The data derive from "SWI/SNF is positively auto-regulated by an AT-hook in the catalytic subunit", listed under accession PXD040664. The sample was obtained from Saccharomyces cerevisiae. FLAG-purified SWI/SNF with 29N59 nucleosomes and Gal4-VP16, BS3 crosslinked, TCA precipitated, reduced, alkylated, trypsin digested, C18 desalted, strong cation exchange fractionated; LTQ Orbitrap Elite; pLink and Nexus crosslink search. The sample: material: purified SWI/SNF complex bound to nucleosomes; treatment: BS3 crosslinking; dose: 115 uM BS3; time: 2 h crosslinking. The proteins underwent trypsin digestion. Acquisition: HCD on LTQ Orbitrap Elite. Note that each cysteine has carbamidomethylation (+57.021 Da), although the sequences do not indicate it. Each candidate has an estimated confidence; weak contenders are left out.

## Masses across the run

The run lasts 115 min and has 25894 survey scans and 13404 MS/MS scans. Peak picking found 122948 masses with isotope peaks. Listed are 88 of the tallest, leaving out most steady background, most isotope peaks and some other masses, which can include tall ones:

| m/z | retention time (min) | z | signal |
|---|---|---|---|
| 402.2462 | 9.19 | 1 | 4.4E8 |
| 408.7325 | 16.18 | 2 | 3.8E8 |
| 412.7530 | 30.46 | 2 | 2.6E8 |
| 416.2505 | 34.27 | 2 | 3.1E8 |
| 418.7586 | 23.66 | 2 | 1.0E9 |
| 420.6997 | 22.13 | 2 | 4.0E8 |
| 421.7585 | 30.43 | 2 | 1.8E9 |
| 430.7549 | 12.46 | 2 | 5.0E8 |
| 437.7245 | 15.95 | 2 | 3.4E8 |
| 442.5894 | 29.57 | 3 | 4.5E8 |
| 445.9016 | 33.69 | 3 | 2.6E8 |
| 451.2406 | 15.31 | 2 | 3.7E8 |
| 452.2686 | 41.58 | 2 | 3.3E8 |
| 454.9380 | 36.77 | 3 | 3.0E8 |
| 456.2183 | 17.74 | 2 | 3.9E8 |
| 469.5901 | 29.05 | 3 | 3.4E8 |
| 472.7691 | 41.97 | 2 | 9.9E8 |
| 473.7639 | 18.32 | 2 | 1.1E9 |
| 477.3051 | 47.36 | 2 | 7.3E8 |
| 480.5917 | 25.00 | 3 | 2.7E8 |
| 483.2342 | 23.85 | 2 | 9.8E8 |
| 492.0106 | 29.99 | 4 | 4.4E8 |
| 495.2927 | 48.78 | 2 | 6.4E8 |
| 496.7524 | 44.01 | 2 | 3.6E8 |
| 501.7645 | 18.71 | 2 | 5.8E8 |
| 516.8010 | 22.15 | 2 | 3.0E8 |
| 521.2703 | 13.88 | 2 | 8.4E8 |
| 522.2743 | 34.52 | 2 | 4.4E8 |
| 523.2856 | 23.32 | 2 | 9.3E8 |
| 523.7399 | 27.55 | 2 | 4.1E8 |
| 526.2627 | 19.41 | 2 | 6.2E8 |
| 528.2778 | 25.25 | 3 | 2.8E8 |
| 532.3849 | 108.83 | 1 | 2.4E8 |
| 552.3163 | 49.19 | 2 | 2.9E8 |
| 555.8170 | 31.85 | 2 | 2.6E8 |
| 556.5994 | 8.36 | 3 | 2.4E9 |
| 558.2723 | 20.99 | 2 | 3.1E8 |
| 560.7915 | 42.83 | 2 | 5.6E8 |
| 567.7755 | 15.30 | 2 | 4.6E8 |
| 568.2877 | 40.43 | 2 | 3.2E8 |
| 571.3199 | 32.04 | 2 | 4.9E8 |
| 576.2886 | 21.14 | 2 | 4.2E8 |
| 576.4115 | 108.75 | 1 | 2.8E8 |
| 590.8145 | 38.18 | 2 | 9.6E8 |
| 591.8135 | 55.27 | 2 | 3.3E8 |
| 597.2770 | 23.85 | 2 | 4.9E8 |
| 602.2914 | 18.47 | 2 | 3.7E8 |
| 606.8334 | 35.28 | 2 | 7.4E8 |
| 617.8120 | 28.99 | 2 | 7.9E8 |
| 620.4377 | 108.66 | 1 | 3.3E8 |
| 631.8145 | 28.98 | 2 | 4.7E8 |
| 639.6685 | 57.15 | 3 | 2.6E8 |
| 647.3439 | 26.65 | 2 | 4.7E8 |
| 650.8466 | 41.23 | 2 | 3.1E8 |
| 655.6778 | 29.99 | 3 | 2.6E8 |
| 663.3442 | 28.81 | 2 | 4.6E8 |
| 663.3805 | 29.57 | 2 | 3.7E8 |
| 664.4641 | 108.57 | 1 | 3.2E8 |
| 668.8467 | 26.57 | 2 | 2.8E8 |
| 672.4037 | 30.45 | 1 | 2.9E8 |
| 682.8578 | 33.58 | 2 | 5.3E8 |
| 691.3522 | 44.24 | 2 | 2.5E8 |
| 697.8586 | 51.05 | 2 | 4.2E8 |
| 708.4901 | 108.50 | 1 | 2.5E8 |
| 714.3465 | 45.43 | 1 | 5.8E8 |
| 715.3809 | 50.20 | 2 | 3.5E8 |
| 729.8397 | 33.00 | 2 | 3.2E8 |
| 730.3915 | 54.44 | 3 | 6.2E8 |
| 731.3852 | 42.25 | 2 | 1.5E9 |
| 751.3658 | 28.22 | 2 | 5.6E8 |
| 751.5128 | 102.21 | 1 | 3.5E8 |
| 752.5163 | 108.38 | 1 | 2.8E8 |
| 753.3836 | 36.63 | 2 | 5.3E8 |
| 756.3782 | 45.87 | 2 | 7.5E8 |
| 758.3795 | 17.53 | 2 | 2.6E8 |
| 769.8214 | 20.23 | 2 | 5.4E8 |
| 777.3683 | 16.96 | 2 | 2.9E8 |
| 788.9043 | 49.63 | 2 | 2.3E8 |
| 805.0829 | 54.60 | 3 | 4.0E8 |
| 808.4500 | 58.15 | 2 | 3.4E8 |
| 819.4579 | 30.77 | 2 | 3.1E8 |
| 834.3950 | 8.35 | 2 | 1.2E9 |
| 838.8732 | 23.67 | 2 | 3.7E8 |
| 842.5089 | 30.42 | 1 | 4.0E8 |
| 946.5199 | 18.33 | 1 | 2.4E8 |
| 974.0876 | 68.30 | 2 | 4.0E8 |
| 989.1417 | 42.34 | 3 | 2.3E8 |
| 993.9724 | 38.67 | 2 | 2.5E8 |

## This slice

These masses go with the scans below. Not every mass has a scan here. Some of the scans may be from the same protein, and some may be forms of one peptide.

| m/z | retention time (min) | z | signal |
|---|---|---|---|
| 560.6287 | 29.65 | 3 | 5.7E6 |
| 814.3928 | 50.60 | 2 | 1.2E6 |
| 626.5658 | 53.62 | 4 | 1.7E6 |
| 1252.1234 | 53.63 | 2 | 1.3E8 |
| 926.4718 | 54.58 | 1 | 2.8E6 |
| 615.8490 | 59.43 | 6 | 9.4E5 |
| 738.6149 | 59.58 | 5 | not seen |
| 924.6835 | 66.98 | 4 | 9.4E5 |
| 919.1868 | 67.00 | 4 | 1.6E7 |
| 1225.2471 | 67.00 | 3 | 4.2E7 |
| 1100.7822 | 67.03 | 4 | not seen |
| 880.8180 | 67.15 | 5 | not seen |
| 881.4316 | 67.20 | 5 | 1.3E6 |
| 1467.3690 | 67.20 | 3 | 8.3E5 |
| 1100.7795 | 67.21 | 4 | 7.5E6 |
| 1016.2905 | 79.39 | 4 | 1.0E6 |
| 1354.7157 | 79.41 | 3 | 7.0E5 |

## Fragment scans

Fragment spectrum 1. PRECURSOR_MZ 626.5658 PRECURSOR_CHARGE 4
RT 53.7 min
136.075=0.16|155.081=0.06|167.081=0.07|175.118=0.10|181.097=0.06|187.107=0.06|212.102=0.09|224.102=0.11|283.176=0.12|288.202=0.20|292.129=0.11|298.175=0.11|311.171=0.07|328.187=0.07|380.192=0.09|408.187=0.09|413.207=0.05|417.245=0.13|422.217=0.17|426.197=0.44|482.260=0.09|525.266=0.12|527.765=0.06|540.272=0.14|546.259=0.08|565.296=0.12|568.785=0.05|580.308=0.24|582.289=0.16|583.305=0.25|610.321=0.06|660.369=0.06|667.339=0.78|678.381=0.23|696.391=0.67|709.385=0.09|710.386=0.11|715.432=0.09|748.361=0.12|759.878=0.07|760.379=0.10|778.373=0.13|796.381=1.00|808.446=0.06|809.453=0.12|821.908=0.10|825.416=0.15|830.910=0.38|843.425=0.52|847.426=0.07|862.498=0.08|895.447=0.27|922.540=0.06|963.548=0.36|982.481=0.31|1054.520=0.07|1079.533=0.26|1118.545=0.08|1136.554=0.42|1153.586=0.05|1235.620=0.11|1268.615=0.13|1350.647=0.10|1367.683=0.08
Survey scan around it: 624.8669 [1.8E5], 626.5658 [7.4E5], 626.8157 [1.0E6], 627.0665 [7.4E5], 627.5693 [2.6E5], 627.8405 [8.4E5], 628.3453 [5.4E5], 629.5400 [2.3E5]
Fragment ions:
  175.118 y1
  288.202 y2
  417.245 y3
  580.308 y4
  667.339 y5
  796.381 y6
  895.447 y7
  982.481 y8
  1079.533 y9
  540.272 y9++
  1136.554 y10
  568.785 y10++
  1235.620 y11
  1350.647 y12
  830.910 y16++
  298.175 b3
  482.260 b5
  583.305 b6
  696.391 b7
  843.425 b8
  1054.520 b11
  1153.586 b12
  1268.615 b13
  1367.683 b14
  778.373 y6-H2O
  1118.545 y10-H2O
  821.908 y16-H2O++
  181.097 b2-H2O
  565.296 b6-H2O
  678.381 b7-H2O
  825.416 b8-H2O
  155.081 PG internal
  187.107 SV internal
  212.102 PGG internal
  311.171 PGGV internal
  426.197 PGGVD internal
  525.266 PGGVDV internal
  546.259 PSTLM(+15.99) internal
  136.075 Imm-Y
Proposed peptide: TPVPSTLM(+15.99)PGGVDVGPSVESYELR
Conf.: very likely, 95%
Source protein: SWI/SNF chromatin-remodeling complex subunit SNF5 (SNF5, P18480)

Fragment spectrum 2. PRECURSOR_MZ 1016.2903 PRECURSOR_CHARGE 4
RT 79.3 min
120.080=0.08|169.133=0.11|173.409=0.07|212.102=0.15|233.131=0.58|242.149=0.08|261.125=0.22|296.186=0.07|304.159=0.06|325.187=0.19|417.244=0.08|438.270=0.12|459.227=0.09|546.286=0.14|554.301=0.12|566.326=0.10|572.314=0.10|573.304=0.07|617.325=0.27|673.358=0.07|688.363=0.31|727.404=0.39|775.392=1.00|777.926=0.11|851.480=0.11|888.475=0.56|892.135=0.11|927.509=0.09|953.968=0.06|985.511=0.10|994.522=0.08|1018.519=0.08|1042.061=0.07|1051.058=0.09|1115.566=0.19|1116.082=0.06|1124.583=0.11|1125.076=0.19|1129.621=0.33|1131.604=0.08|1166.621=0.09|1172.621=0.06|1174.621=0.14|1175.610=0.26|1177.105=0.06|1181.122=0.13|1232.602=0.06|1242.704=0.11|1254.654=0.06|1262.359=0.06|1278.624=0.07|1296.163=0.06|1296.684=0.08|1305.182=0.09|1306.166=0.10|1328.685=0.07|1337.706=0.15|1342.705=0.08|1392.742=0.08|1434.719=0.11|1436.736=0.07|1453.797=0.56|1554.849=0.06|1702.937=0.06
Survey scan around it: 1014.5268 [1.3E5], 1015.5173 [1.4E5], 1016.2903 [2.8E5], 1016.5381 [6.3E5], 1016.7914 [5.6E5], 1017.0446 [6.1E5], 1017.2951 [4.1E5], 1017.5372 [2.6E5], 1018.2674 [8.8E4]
Fragment ions:
  304.159 y2
  417.244 y3
  546.286 y4
  617.325 y5
  688.363 y6
  775.392 y7
  888.475 y8
  1129.621 y10
  1242.704 y11
  1453.797 y13
  727.404 y13++
  1554.849 y14
  777.926 y14++
  1342.705 b12
  212.102 PN internal
  242.149 LQ internal
  325.187 PNL internal
  438.270 PNLL internal
  566.326 PNLLQ internal
  120.080 Imm-F
Proposed peptide: SRMLPTITLDDVYRPAAESKIFTPNLLQISAAELER selected as M+3
Conf.: very likely, 90%
Source protein: SWI/SNF chromatin-remodeling complex subunit SNF5 (SNF5, P18480)

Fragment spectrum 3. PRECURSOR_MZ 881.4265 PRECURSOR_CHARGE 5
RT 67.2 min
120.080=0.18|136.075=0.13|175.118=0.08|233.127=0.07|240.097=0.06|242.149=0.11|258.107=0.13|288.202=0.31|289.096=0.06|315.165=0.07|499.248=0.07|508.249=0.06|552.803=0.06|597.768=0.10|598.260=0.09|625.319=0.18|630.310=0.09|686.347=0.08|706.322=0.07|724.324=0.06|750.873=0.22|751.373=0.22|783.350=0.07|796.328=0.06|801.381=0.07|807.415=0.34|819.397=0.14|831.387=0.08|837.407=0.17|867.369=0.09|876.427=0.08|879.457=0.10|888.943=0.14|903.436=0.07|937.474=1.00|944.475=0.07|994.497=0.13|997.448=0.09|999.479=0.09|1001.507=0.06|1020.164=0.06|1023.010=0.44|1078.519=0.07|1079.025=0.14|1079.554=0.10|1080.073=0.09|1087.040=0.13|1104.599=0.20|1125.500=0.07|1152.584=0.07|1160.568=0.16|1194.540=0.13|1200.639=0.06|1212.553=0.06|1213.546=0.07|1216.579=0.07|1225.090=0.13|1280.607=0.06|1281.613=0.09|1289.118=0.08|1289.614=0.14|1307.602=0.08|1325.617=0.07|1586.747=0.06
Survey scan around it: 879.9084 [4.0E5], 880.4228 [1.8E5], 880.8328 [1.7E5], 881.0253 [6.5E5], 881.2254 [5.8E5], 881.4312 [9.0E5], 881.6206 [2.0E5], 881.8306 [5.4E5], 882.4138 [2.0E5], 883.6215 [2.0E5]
Fragment ions:
  175.118 y1
  288.202 y2
  686.347 y12++
  750.873 y13++
  807.415 y14++
  888.943 y15++
  937.474 y16++
  625.319 y16+++
  994.497 y17++
  1023.010 y18++
  1087.040 y19++
  1160.568 y20++
  1225.090 y21++
  1289.118 y22++
  258.107 b2
  508.249 b4
  724.324 b6
  837.407 b7
  997.448 b8
  1125.500 b9
  1325.617 b11
  999.479 y9-NH3
  1078.519 y19-NH3++
  1216.579 y21-NH3++
  1280.607 y22-NH3++
  240.097 b2-H2O
  706.322 b6-H2O
  819.397 b7-H2O
  1194.540 b10-H2O
  597.768 b10-H2O++
  598.260 b10-NH3++
  1307.602 b11-H2O
  783.350 b13-NH3++
  903.436 b15-H2O++
  242.149 IQ internal
  289.096 CQ internal
  499.248 IQEQ internal
  120.080 Imm-F
  136.075 Imm-Y
  751.373 y13++ iso1
  1079.025 y19-NH3++ iso1
  1289.614 y22++ iso1
Proposed peptide: EQHIDTICQSIQEQIQEFQGNPYIELNQDRLGGDDLR selected as M+3
Conf.: very likely, 90%
Source protein: SWI/SNF chromatin-remodeling complex subunit SNF5 (SNF5, P18480)

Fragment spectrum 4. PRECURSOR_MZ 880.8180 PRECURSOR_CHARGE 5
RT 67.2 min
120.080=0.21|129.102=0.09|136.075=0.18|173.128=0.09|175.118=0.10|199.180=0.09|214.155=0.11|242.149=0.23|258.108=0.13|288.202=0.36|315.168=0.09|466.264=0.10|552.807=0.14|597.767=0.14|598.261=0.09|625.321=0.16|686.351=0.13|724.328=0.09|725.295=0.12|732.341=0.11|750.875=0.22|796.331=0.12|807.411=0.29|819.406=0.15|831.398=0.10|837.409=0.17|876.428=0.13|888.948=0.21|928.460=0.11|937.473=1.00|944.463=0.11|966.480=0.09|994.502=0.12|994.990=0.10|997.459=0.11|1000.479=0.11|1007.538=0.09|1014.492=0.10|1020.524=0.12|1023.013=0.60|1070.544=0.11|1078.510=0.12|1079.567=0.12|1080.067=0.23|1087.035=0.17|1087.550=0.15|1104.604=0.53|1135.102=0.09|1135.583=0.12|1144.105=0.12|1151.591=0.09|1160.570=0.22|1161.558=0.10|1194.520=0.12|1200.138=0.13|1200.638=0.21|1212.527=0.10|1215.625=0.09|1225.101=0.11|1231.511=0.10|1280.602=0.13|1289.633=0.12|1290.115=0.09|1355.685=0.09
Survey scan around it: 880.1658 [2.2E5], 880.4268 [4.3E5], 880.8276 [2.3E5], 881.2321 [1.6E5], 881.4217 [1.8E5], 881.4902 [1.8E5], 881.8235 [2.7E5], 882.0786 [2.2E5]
Fragment ions:
  175.118 y1
  288.202 y2
  686.351 y12++
  750.875 y13++
  807.411 y14++
  888.948 y15++
  937.473 y16++
  625.321 y16+++
  994.502 y17++
  1023.013 y18++
  1087.035 y19++
  1160.570 y20++
  1225.101 y21++
  258.108 b2
  724.328 b6
  837.409 b7
  997.459 b8
  1212.527 b10
  928.460 y16-H2O++
  1014.492 y18-NH3++
  1078.510 y19-NH3++
  1280.602 y22-NH3++
  819.406 b7-H2O
  1194.520 b10-H2O
  597.767 b10-H2O++
  598.261 b10-NH3++
  214.155 IQ-CO internal
  242.149 IQ internal
  120.080 Imm-F
  136.075 Imm-Y
Proposed peptide: EQHIDTICQSIQEQIQEFQGNPYIELNQDRLGGDDLR
Conf.: very likely, 90%
Source protein: SWI/SNF chromatin-remodeling complex subunit SNF5 (SNF5, P18480)

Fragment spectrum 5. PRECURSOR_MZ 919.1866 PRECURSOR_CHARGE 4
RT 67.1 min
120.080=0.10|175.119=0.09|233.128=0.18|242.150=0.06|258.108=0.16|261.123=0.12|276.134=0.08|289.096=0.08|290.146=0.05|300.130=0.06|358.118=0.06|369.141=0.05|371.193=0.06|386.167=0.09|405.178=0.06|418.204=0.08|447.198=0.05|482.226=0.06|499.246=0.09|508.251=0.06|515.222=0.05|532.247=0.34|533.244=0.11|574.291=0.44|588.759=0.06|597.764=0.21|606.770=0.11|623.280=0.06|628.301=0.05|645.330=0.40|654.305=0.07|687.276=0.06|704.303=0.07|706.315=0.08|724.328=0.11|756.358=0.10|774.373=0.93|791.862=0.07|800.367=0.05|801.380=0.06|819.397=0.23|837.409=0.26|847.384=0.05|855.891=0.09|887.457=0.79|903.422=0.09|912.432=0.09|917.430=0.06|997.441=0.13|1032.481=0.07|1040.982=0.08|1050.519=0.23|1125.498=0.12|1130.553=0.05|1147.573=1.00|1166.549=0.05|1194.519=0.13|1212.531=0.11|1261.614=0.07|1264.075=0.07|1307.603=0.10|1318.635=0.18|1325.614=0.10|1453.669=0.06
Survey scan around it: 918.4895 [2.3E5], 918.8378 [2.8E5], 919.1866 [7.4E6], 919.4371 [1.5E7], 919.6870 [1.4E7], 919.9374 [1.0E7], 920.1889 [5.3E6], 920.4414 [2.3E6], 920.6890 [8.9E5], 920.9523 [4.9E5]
Relative to scan 4, this peptide measures about 726.34 Da lighter. Recurring here: that scan's b2, b6, b7, b8, b10 and y1. Moved by the same mass, divided by the ion's charge: scan 4's y16++ to 574.291 (y9++ here).
Fragment ions:
  175.119 y1
  290.146 y2
  418.204 y3
  532.247 y4
  645.330 y5
  774.373 y6
  887.457 y7
  1050.519 y8
  1147.573 y9
  574.291 y9++
  1261.614 y10
  1318.635 y11
  258.108 b2
  508.251 b4
  623.280 b5
  724.328 b6
  837.409 b7
  997.441 b8
  1125.498 b9
  1212.531 b10
  606.770 b10++
  1325.614 b11
  1453.669 b12
  791.862 b13++
  855.891 b14++
  912.432 b15++
  1040.982 b17++
  1264.075 b21++
  515.222 y4-NH3
  628.301 y5-NH3
  756.358 y6-H2O
  1130.553 y9-NH3
  917.430 y15-NH3++
  1166.549 y19-NH3++
  706.315 b6-H2O
  819.397 b7-H2O
  1194.519 b10-H2O
  597.764 b10-H2O++
  1307.603 b11-H2O
  654.305 b11-H2O++
  847.384 b14-NH3++
  903.422 b15-H2O++
  233.128 PY-CO internal
  242.150 IQ internal
  261.123 PY internal
  276.134 FQ internal
  289.096 CQ internal
  300.130 QGN internal
  371.193 IQE internal
  386.167 QEQ internal
  405.178 QEF internal
  447.198 FQGN internal
  120.080 Imm-F
Proposed peptide: EQHIDTICQSIQEQIQEFQGNPYIELNQDR
Conf.: near certain, 99%
Source protein: SWI/SNF chromatin-remodeling complex subunit SNF5 (SNF5, P18480)

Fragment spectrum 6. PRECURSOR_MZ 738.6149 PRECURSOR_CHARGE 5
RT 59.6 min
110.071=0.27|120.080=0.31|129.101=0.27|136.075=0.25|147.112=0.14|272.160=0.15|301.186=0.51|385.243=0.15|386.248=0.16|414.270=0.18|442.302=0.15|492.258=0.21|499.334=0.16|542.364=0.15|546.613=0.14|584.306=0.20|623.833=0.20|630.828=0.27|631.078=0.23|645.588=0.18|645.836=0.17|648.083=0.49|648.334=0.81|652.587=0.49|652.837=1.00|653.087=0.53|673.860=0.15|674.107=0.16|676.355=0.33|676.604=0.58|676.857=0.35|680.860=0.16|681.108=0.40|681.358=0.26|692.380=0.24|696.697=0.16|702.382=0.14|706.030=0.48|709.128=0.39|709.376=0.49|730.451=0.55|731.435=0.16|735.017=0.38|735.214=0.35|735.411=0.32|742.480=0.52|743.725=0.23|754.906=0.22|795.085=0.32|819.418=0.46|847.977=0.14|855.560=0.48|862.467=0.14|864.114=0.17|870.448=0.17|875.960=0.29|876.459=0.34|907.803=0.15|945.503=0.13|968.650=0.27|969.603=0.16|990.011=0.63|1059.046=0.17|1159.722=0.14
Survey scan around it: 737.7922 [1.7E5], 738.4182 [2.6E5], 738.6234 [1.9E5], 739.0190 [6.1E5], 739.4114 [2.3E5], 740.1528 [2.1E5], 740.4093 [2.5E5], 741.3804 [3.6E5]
Fragment ions:
  147.112 y1
  301.186 y3
  414.270 y4
  542.364 y5
  742.480 y7
  855.560 y8
  968.650 y9
  730.451 y14++
  709.376 b6
  492.258 b13+++
  819.418 b14++
  546.613 b14+++
  875.960 b15++
  584.306 b15+++
  990.011 b17++
  706.030 b18+++
  743.725 b19+++
  795.085 b21+++
  129.101 y1-H2O
  735.017 p-NH3^5
  442.302 LSIK internal
  110.071 Imm-H
  136.075 Imm-Y
  735.214 p-NH3^5 iso1
  735.411 p-NH3^5 iso2
  876.459 b15++ iso1
Proposed peptide: SRPDRPKPVSPPCYIIDHIPGHSLLLSIKLPGK selected as M+1
Conf.: very likely, 90%
Source protein: SWI/SNF chromatin-remodeling complex subunit SNF5 (SNF5, P18480)

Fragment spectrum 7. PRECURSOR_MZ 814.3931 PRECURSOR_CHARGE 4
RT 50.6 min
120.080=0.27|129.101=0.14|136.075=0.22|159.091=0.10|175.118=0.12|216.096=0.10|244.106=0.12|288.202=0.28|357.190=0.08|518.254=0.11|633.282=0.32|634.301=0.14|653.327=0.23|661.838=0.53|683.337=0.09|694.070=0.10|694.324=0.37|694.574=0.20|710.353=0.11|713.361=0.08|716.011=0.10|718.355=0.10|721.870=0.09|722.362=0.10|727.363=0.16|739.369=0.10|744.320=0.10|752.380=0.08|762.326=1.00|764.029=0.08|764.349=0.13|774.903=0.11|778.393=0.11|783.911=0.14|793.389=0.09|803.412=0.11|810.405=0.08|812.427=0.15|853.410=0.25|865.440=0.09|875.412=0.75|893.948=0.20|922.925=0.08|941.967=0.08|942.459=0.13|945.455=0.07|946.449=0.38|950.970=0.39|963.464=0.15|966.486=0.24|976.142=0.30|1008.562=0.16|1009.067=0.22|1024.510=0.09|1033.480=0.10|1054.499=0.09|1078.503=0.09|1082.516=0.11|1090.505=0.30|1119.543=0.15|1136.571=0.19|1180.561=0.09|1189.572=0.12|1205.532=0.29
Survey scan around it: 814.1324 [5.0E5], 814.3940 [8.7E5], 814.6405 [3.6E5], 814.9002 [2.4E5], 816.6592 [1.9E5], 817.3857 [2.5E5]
Fragment ions:
  175.118 y1
  288.202 y2
  518.254 y4
  633.282 y5
  762.326 y6
  875.412 y7
  946.449 y8
  1033.480 y9
  1090.505 y10
  1205.532 y11
  727.363 b12++
  783.911 b13++
  812.427 b14++
  893.948 b15++
  950.970 b16++
  1024.510 b17++
  683.337 b17+++
  1189.572 b21++
  793.389 b21+++
  744.320 y6-H2O
  718.355 b12-H2O++
  774.903 b13-H2O++
  803.412 b14-H2O++
  941.967 b16-H2O++
  942.459 b16-NH3++
  1180.561 b21-H2O++
  216.096 GSA internal
  120.080 Imm-F
  136.075 Imm-Y
Proposed peptide: EQVHM(+15.99)YHKSLALLGYNFDGSAIEDDDIR selected as M+2
Conf.: near certain, 98%
Source protein: SWI/SNF chromatin-remodeling complex subunit SNF5 (SNF5, P18480)

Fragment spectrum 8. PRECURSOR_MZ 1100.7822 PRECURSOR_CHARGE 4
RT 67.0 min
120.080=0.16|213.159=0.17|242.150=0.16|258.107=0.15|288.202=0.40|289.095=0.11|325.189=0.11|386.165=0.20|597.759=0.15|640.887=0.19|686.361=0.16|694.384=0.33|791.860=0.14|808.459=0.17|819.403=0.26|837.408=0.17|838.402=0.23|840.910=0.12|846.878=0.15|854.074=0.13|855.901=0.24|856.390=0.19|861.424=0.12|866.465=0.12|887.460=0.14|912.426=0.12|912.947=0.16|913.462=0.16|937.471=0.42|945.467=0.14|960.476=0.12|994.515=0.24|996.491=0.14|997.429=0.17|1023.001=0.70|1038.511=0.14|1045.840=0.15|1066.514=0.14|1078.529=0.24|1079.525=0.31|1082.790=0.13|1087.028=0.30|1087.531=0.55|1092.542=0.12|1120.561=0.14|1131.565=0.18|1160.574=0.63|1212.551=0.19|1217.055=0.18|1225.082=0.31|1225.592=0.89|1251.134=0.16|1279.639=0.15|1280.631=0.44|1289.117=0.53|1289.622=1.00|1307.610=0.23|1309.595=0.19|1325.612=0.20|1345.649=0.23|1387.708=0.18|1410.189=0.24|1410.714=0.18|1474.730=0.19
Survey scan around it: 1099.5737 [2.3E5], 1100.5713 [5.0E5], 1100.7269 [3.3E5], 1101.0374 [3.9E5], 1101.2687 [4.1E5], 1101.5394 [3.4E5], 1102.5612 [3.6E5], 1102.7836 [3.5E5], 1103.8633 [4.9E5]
The same neutral mass as scan 4, in a different charge state and at about the same time. Shared peaks include that scan's b10, y2, y12++, y16++, y18++, y19++, y20++ and y21++.
Fragment ions:
  288.202 y2
  686.361 y12++
  937.471 y16++
  1023.001 y18++
  1087.028 y19++
  1160.574 y20++
  1225.082 y21++
  1289.117 y22++
  1345.649 y23++
  1092.542 y28+++
  258.107 b2
  837.408 b7
  997.429 b8
  1212.551 b10
  1325.612 b11
  791.860 b13++
  855.901 b14++
  912.426 b15++
  1078.529 y19-NH3++
  1280.631 y22-NH3++
  819.403 b7-H2O
  597.759 b10-H2O++
  1307.610 b11-H2O
  846.878 b14-H2O++
  242.150 IQ internal
  289.095 CQ internal
  386.165 QEQ internal
  120.080 Imm-F
  1087.531 y19++ iso1
  1289.622 y22++ iso1
Proposed peptide: EQHIDTICQSIQEQIQEFQGNPYIELNQDRLGGDDLR
Conf.: very likely, 90%
Source protein: SWI/SNF chromatin-remodeling complex subunit SNF5 (SNF5, P18480)

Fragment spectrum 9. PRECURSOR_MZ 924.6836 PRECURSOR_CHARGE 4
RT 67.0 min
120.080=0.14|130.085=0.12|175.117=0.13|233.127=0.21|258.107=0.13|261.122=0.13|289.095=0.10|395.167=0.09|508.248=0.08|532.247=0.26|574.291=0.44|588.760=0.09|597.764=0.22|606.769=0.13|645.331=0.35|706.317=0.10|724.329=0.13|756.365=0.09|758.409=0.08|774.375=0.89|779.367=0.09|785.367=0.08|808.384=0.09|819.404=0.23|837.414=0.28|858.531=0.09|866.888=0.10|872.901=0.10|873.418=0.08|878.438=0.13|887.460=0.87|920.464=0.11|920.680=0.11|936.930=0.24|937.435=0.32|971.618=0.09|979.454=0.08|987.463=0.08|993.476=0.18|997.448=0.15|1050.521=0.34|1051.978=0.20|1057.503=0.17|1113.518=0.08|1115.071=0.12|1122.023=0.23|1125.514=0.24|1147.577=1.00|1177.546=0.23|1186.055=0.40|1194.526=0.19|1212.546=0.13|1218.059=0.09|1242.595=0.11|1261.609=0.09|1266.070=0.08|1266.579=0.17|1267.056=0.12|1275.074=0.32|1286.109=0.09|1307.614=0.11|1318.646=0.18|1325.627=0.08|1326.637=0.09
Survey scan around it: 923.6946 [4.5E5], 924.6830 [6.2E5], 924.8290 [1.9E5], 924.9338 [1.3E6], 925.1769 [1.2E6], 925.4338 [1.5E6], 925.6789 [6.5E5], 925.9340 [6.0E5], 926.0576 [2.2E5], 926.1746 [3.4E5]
Compared with scan 5, this peptide measures about 21.99 Da heavier. Recurring here: scan 5's y5, y6, y7, y8, y9, y9++, y10 and y11. Moved by the same mass, divided by the ion's charge: that scan's b17++ to 1051.978, b21++ to 1275.074.
Fragment ions:
  175.117 y1
  532.247 y4
  645.331 y5
  774.375 y6
  887.460 y7
  1050.521 y8
  1147.577 y9
  574.291 y9++
  1261.609 y10
  1318.646 y11
  872.901 y14++
  936.930 y15++
  993.476 y16++
  1057.503 y17++
  1122.023 y18++
  1186.055 y19++
  1242.595 y20++
  1286.109 y21++
  258.107 b2
  395.167 b3
  508.248 b4
  724.329 b6
  837.414 b7
  997.448 b8
  1125.514 b9
  1212.546 b10
  606.769 b10++
  1325.627 b11
  1051.978 b17++
  1218.059 b20++
  1275.074 b21++
  756.365 y6-H2O
  1113.518 y18-NH3++
  1177.546 y19-NH3++
  706.317 b6-H2O
  819.404 b7-H2O
  1194.526 b10-H2O
  597.764 b10-H2O++
  1307.614 b11-H2O
  1266.070 b21-H2O++
  1266.579 b21-NH3++
  233.127 PY-CO internal
  261.122 PY internal
  289.095 CQ internal
  120.080 Imm-F
  937.435 y15++ iso1
  1326.637 b11 iso1
Proposed peptide: EQHIDTICQSIQEQIQEFQGNPYIELNQDR and a sodium ion in place of a proton (+21.982 Da), position not fixed by the fragments
Conf.: very likely, 90%
Source protein: SWI/SNF chromatin-remodeling complex subunit SNF5 (SNF5, P18480)

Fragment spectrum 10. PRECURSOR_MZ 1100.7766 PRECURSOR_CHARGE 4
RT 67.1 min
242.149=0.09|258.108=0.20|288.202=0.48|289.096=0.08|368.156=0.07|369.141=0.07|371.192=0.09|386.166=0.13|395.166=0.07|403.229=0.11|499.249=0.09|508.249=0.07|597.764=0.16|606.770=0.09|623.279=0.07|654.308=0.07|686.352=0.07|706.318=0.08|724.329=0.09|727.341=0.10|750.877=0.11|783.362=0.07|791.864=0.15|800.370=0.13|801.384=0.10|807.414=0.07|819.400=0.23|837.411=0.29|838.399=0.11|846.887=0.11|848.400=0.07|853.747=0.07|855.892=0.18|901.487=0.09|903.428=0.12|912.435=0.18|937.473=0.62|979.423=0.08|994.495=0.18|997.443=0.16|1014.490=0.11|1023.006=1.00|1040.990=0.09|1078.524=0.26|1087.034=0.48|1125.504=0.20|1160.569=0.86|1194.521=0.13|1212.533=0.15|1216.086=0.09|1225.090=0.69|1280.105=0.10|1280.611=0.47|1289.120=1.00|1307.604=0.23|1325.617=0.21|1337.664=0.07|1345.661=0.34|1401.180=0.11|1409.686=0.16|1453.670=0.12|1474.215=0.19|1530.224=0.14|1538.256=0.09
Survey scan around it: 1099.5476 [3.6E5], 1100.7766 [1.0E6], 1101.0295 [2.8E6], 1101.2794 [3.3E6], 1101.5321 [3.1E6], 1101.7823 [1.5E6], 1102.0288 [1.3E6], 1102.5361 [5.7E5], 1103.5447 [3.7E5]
Same precursor as scan 8 and at about the same time. The peaks in common include scan 8's y12++, y16++, y18++, y19++, y20++, y21++, y22++ and y23++.
Fragment ions:
  288.202 y2
  403.229 y3
  901.487 y8
  686.352 y12++
  750.877 y13++
  807.414 y14++
  937.473 y16++
  994.495 y17++
  1023.006 y18++
  1087.034 y19++
  1160.569 y20++
  1225.090 y21++
  1289.120 y22++
  1345.661 y23++
  1409.686 y24++
  1474.215 y25++
  1538.256 y26++
  258.108 b2
  395.166 b3
  508.249 b4
  623.279 b5
  724.329 b6
  837.411 b7
  997.443 b8
  1125.504 b9
  1212.533 b10
  606.770 b10++
  1325.617 b11
  1453.670 b12
  727.341 b12++
  791.864 b13++
  855.892 b14++
  912.435 b15++
  1040.990 b17++
  1014.490 y18-NH3++
  1078.524 y19-NH3++
  1216.086 y21-H2O++
  1280.105 y22-H2O++
  1280.611 y22-NH3++
  1401.180 y24-NH3++
  706.318 b6-H2O
  819.400 b7-H2O
  979.423 b8-H2O
  1194.521 b10-H2O
  597.764 b10-H2O++
  1307.604 b11-H2O
  654.308 b11-H2O++
  846.887 b14-H2O++
  903.428 b15-H2O++
  242.149 IQ internal
  289.096 CQ internal
  368.156 QEQ-H2O internal
  371.192 IQE internal
  386.166 QEQ internal
  499.249 IQEQ internal
Proposed peptide: EQHIDTICQSIQEQIQEFQGNPYIELNQDRLGGDDLR
Conf.: near certain, 99%
Source protein: SWI/SNF chromatin-remodeling complex subunit SNF5 (SNF5, P18480)

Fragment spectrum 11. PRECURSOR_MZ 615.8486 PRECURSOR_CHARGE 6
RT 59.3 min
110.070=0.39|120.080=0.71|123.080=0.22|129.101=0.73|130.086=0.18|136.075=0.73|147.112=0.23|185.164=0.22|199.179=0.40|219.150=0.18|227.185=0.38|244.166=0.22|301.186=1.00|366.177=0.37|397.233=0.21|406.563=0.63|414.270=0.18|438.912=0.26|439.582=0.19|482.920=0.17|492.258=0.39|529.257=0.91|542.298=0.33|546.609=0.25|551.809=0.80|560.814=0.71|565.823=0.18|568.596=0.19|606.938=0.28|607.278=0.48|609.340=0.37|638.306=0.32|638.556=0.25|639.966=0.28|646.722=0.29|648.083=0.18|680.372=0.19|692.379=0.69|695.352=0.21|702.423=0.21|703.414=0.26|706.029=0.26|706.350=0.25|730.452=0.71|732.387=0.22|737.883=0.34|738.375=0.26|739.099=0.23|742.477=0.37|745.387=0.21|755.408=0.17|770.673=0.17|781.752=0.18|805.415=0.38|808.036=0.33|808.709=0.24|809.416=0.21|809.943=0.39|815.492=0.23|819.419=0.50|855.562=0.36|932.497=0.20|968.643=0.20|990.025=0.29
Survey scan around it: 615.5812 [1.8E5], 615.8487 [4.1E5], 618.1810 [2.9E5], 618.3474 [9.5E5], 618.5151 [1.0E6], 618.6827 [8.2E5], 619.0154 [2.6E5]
Fragment ions:
  147.112 y1
  301.186 y3
  414.270 y4
  742.477 y7
  855.562 y8
  968.643 y9
  730.452 y14++
  646.722 y18+++
  560.814 b10++
  609.340 b11++
  406.563 b11+++
  438.912 b12+++
  737.883 b13++
  492.258 b13+++
  819.419 b14++
  546.609 b14+++
  932.497 b16++
  706.029 b18+++
  129.101 y1-H2O
  130.086 y1-NH3
  551.809 b10-H2O++
  366.177 IDH internal
  110.070 Imm-H
  136.075 Imm-Y
Proposed peptide: SRPDRPKPVSPPCYIIDHIPGHSLLLSIKLPGK selected as M+2
Conf.: near certain, 99%
Source protein: SWI/SNF chromatin-remodeling complex subunit SNF5 (SNF5, P18480)

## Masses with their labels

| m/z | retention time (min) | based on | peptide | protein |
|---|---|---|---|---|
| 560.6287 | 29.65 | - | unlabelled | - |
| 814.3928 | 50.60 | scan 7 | EQVHM(+15.99)YHKSLALLGYNFDGSAIEDDDIR selected as M+2 | SNF5 |
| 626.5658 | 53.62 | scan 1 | TPVPSTLM(+15.99)PGGVDVGPSVESYELR | SNF5 |
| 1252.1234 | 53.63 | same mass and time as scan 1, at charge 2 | TPVPSTLM(+15.99)PGGVDVGPSVESYELR | SNF5 |
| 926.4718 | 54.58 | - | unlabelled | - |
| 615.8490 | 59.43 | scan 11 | SRPDRPKPVSPPCYIIDHIPGHSLLLSIKLPGK selected as M+2 | SNF5 |
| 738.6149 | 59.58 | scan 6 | SRPDRPKPVSPPCYIIDHIPGHSLLLSIKLPGK selected as M+1 | SNF5 |
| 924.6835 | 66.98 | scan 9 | EQHIDTICQSIQEQIQEFQGNPYIELNQDR with a sodium ion in place of a proton (+21.982 Da) (unlocalised) | SNF5 |
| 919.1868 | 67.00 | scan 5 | EQHIDTICQSIQEQIQEFQGNPYIELNQDR | SNF5 |
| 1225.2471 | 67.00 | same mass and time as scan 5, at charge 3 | EQHIDTICQSIQEQIQEFQGNPYIELNQDR | SNF5 |
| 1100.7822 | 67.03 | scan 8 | EQHIDTICQSIQEQIQEFQGNPYIELNQDRLGGDDLR | SNF5 |
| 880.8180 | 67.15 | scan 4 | EQHIDTICQSIQEQIQEFQGNPYIELNQDRLGGDDLR | SNF5 |
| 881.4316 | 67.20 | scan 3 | EQHIDTICQSIQEQIQEFQGNPYIELNQDRLGGDDLR selected as M+3 | SNF5 |
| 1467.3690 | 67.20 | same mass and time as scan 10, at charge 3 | EQHIDTICQSIQEQIQEFQGNPYIELNQDRLGGDDLR | SNF5 |
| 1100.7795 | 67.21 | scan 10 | EQHIDTICQSIQEQIQEFQGNPYIELNQDRLGGDDLR | SNF5 |
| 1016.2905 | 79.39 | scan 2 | SRMLPTITLDDVYRPAAESKIFTPNLLQISAAELER selected as M+3 | SNF5 |
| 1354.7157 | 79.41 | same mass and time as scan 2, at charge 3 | SRMLPTITLDDVYRPAAESKIFTPNLLQISAAELER selected as M+3 | SNF5 |

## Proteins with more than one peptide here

- Scans 1, 2, 3, 4, 5, 6, 7, 8, 9, 10 and 11: 6 peptides of SWI/SNF chromatin-remodeling complex subunit SNF5 (SNF5, P18480). These scans cover residues 507-543, 599-662, 732-755 and 762-794 of its 905 residues.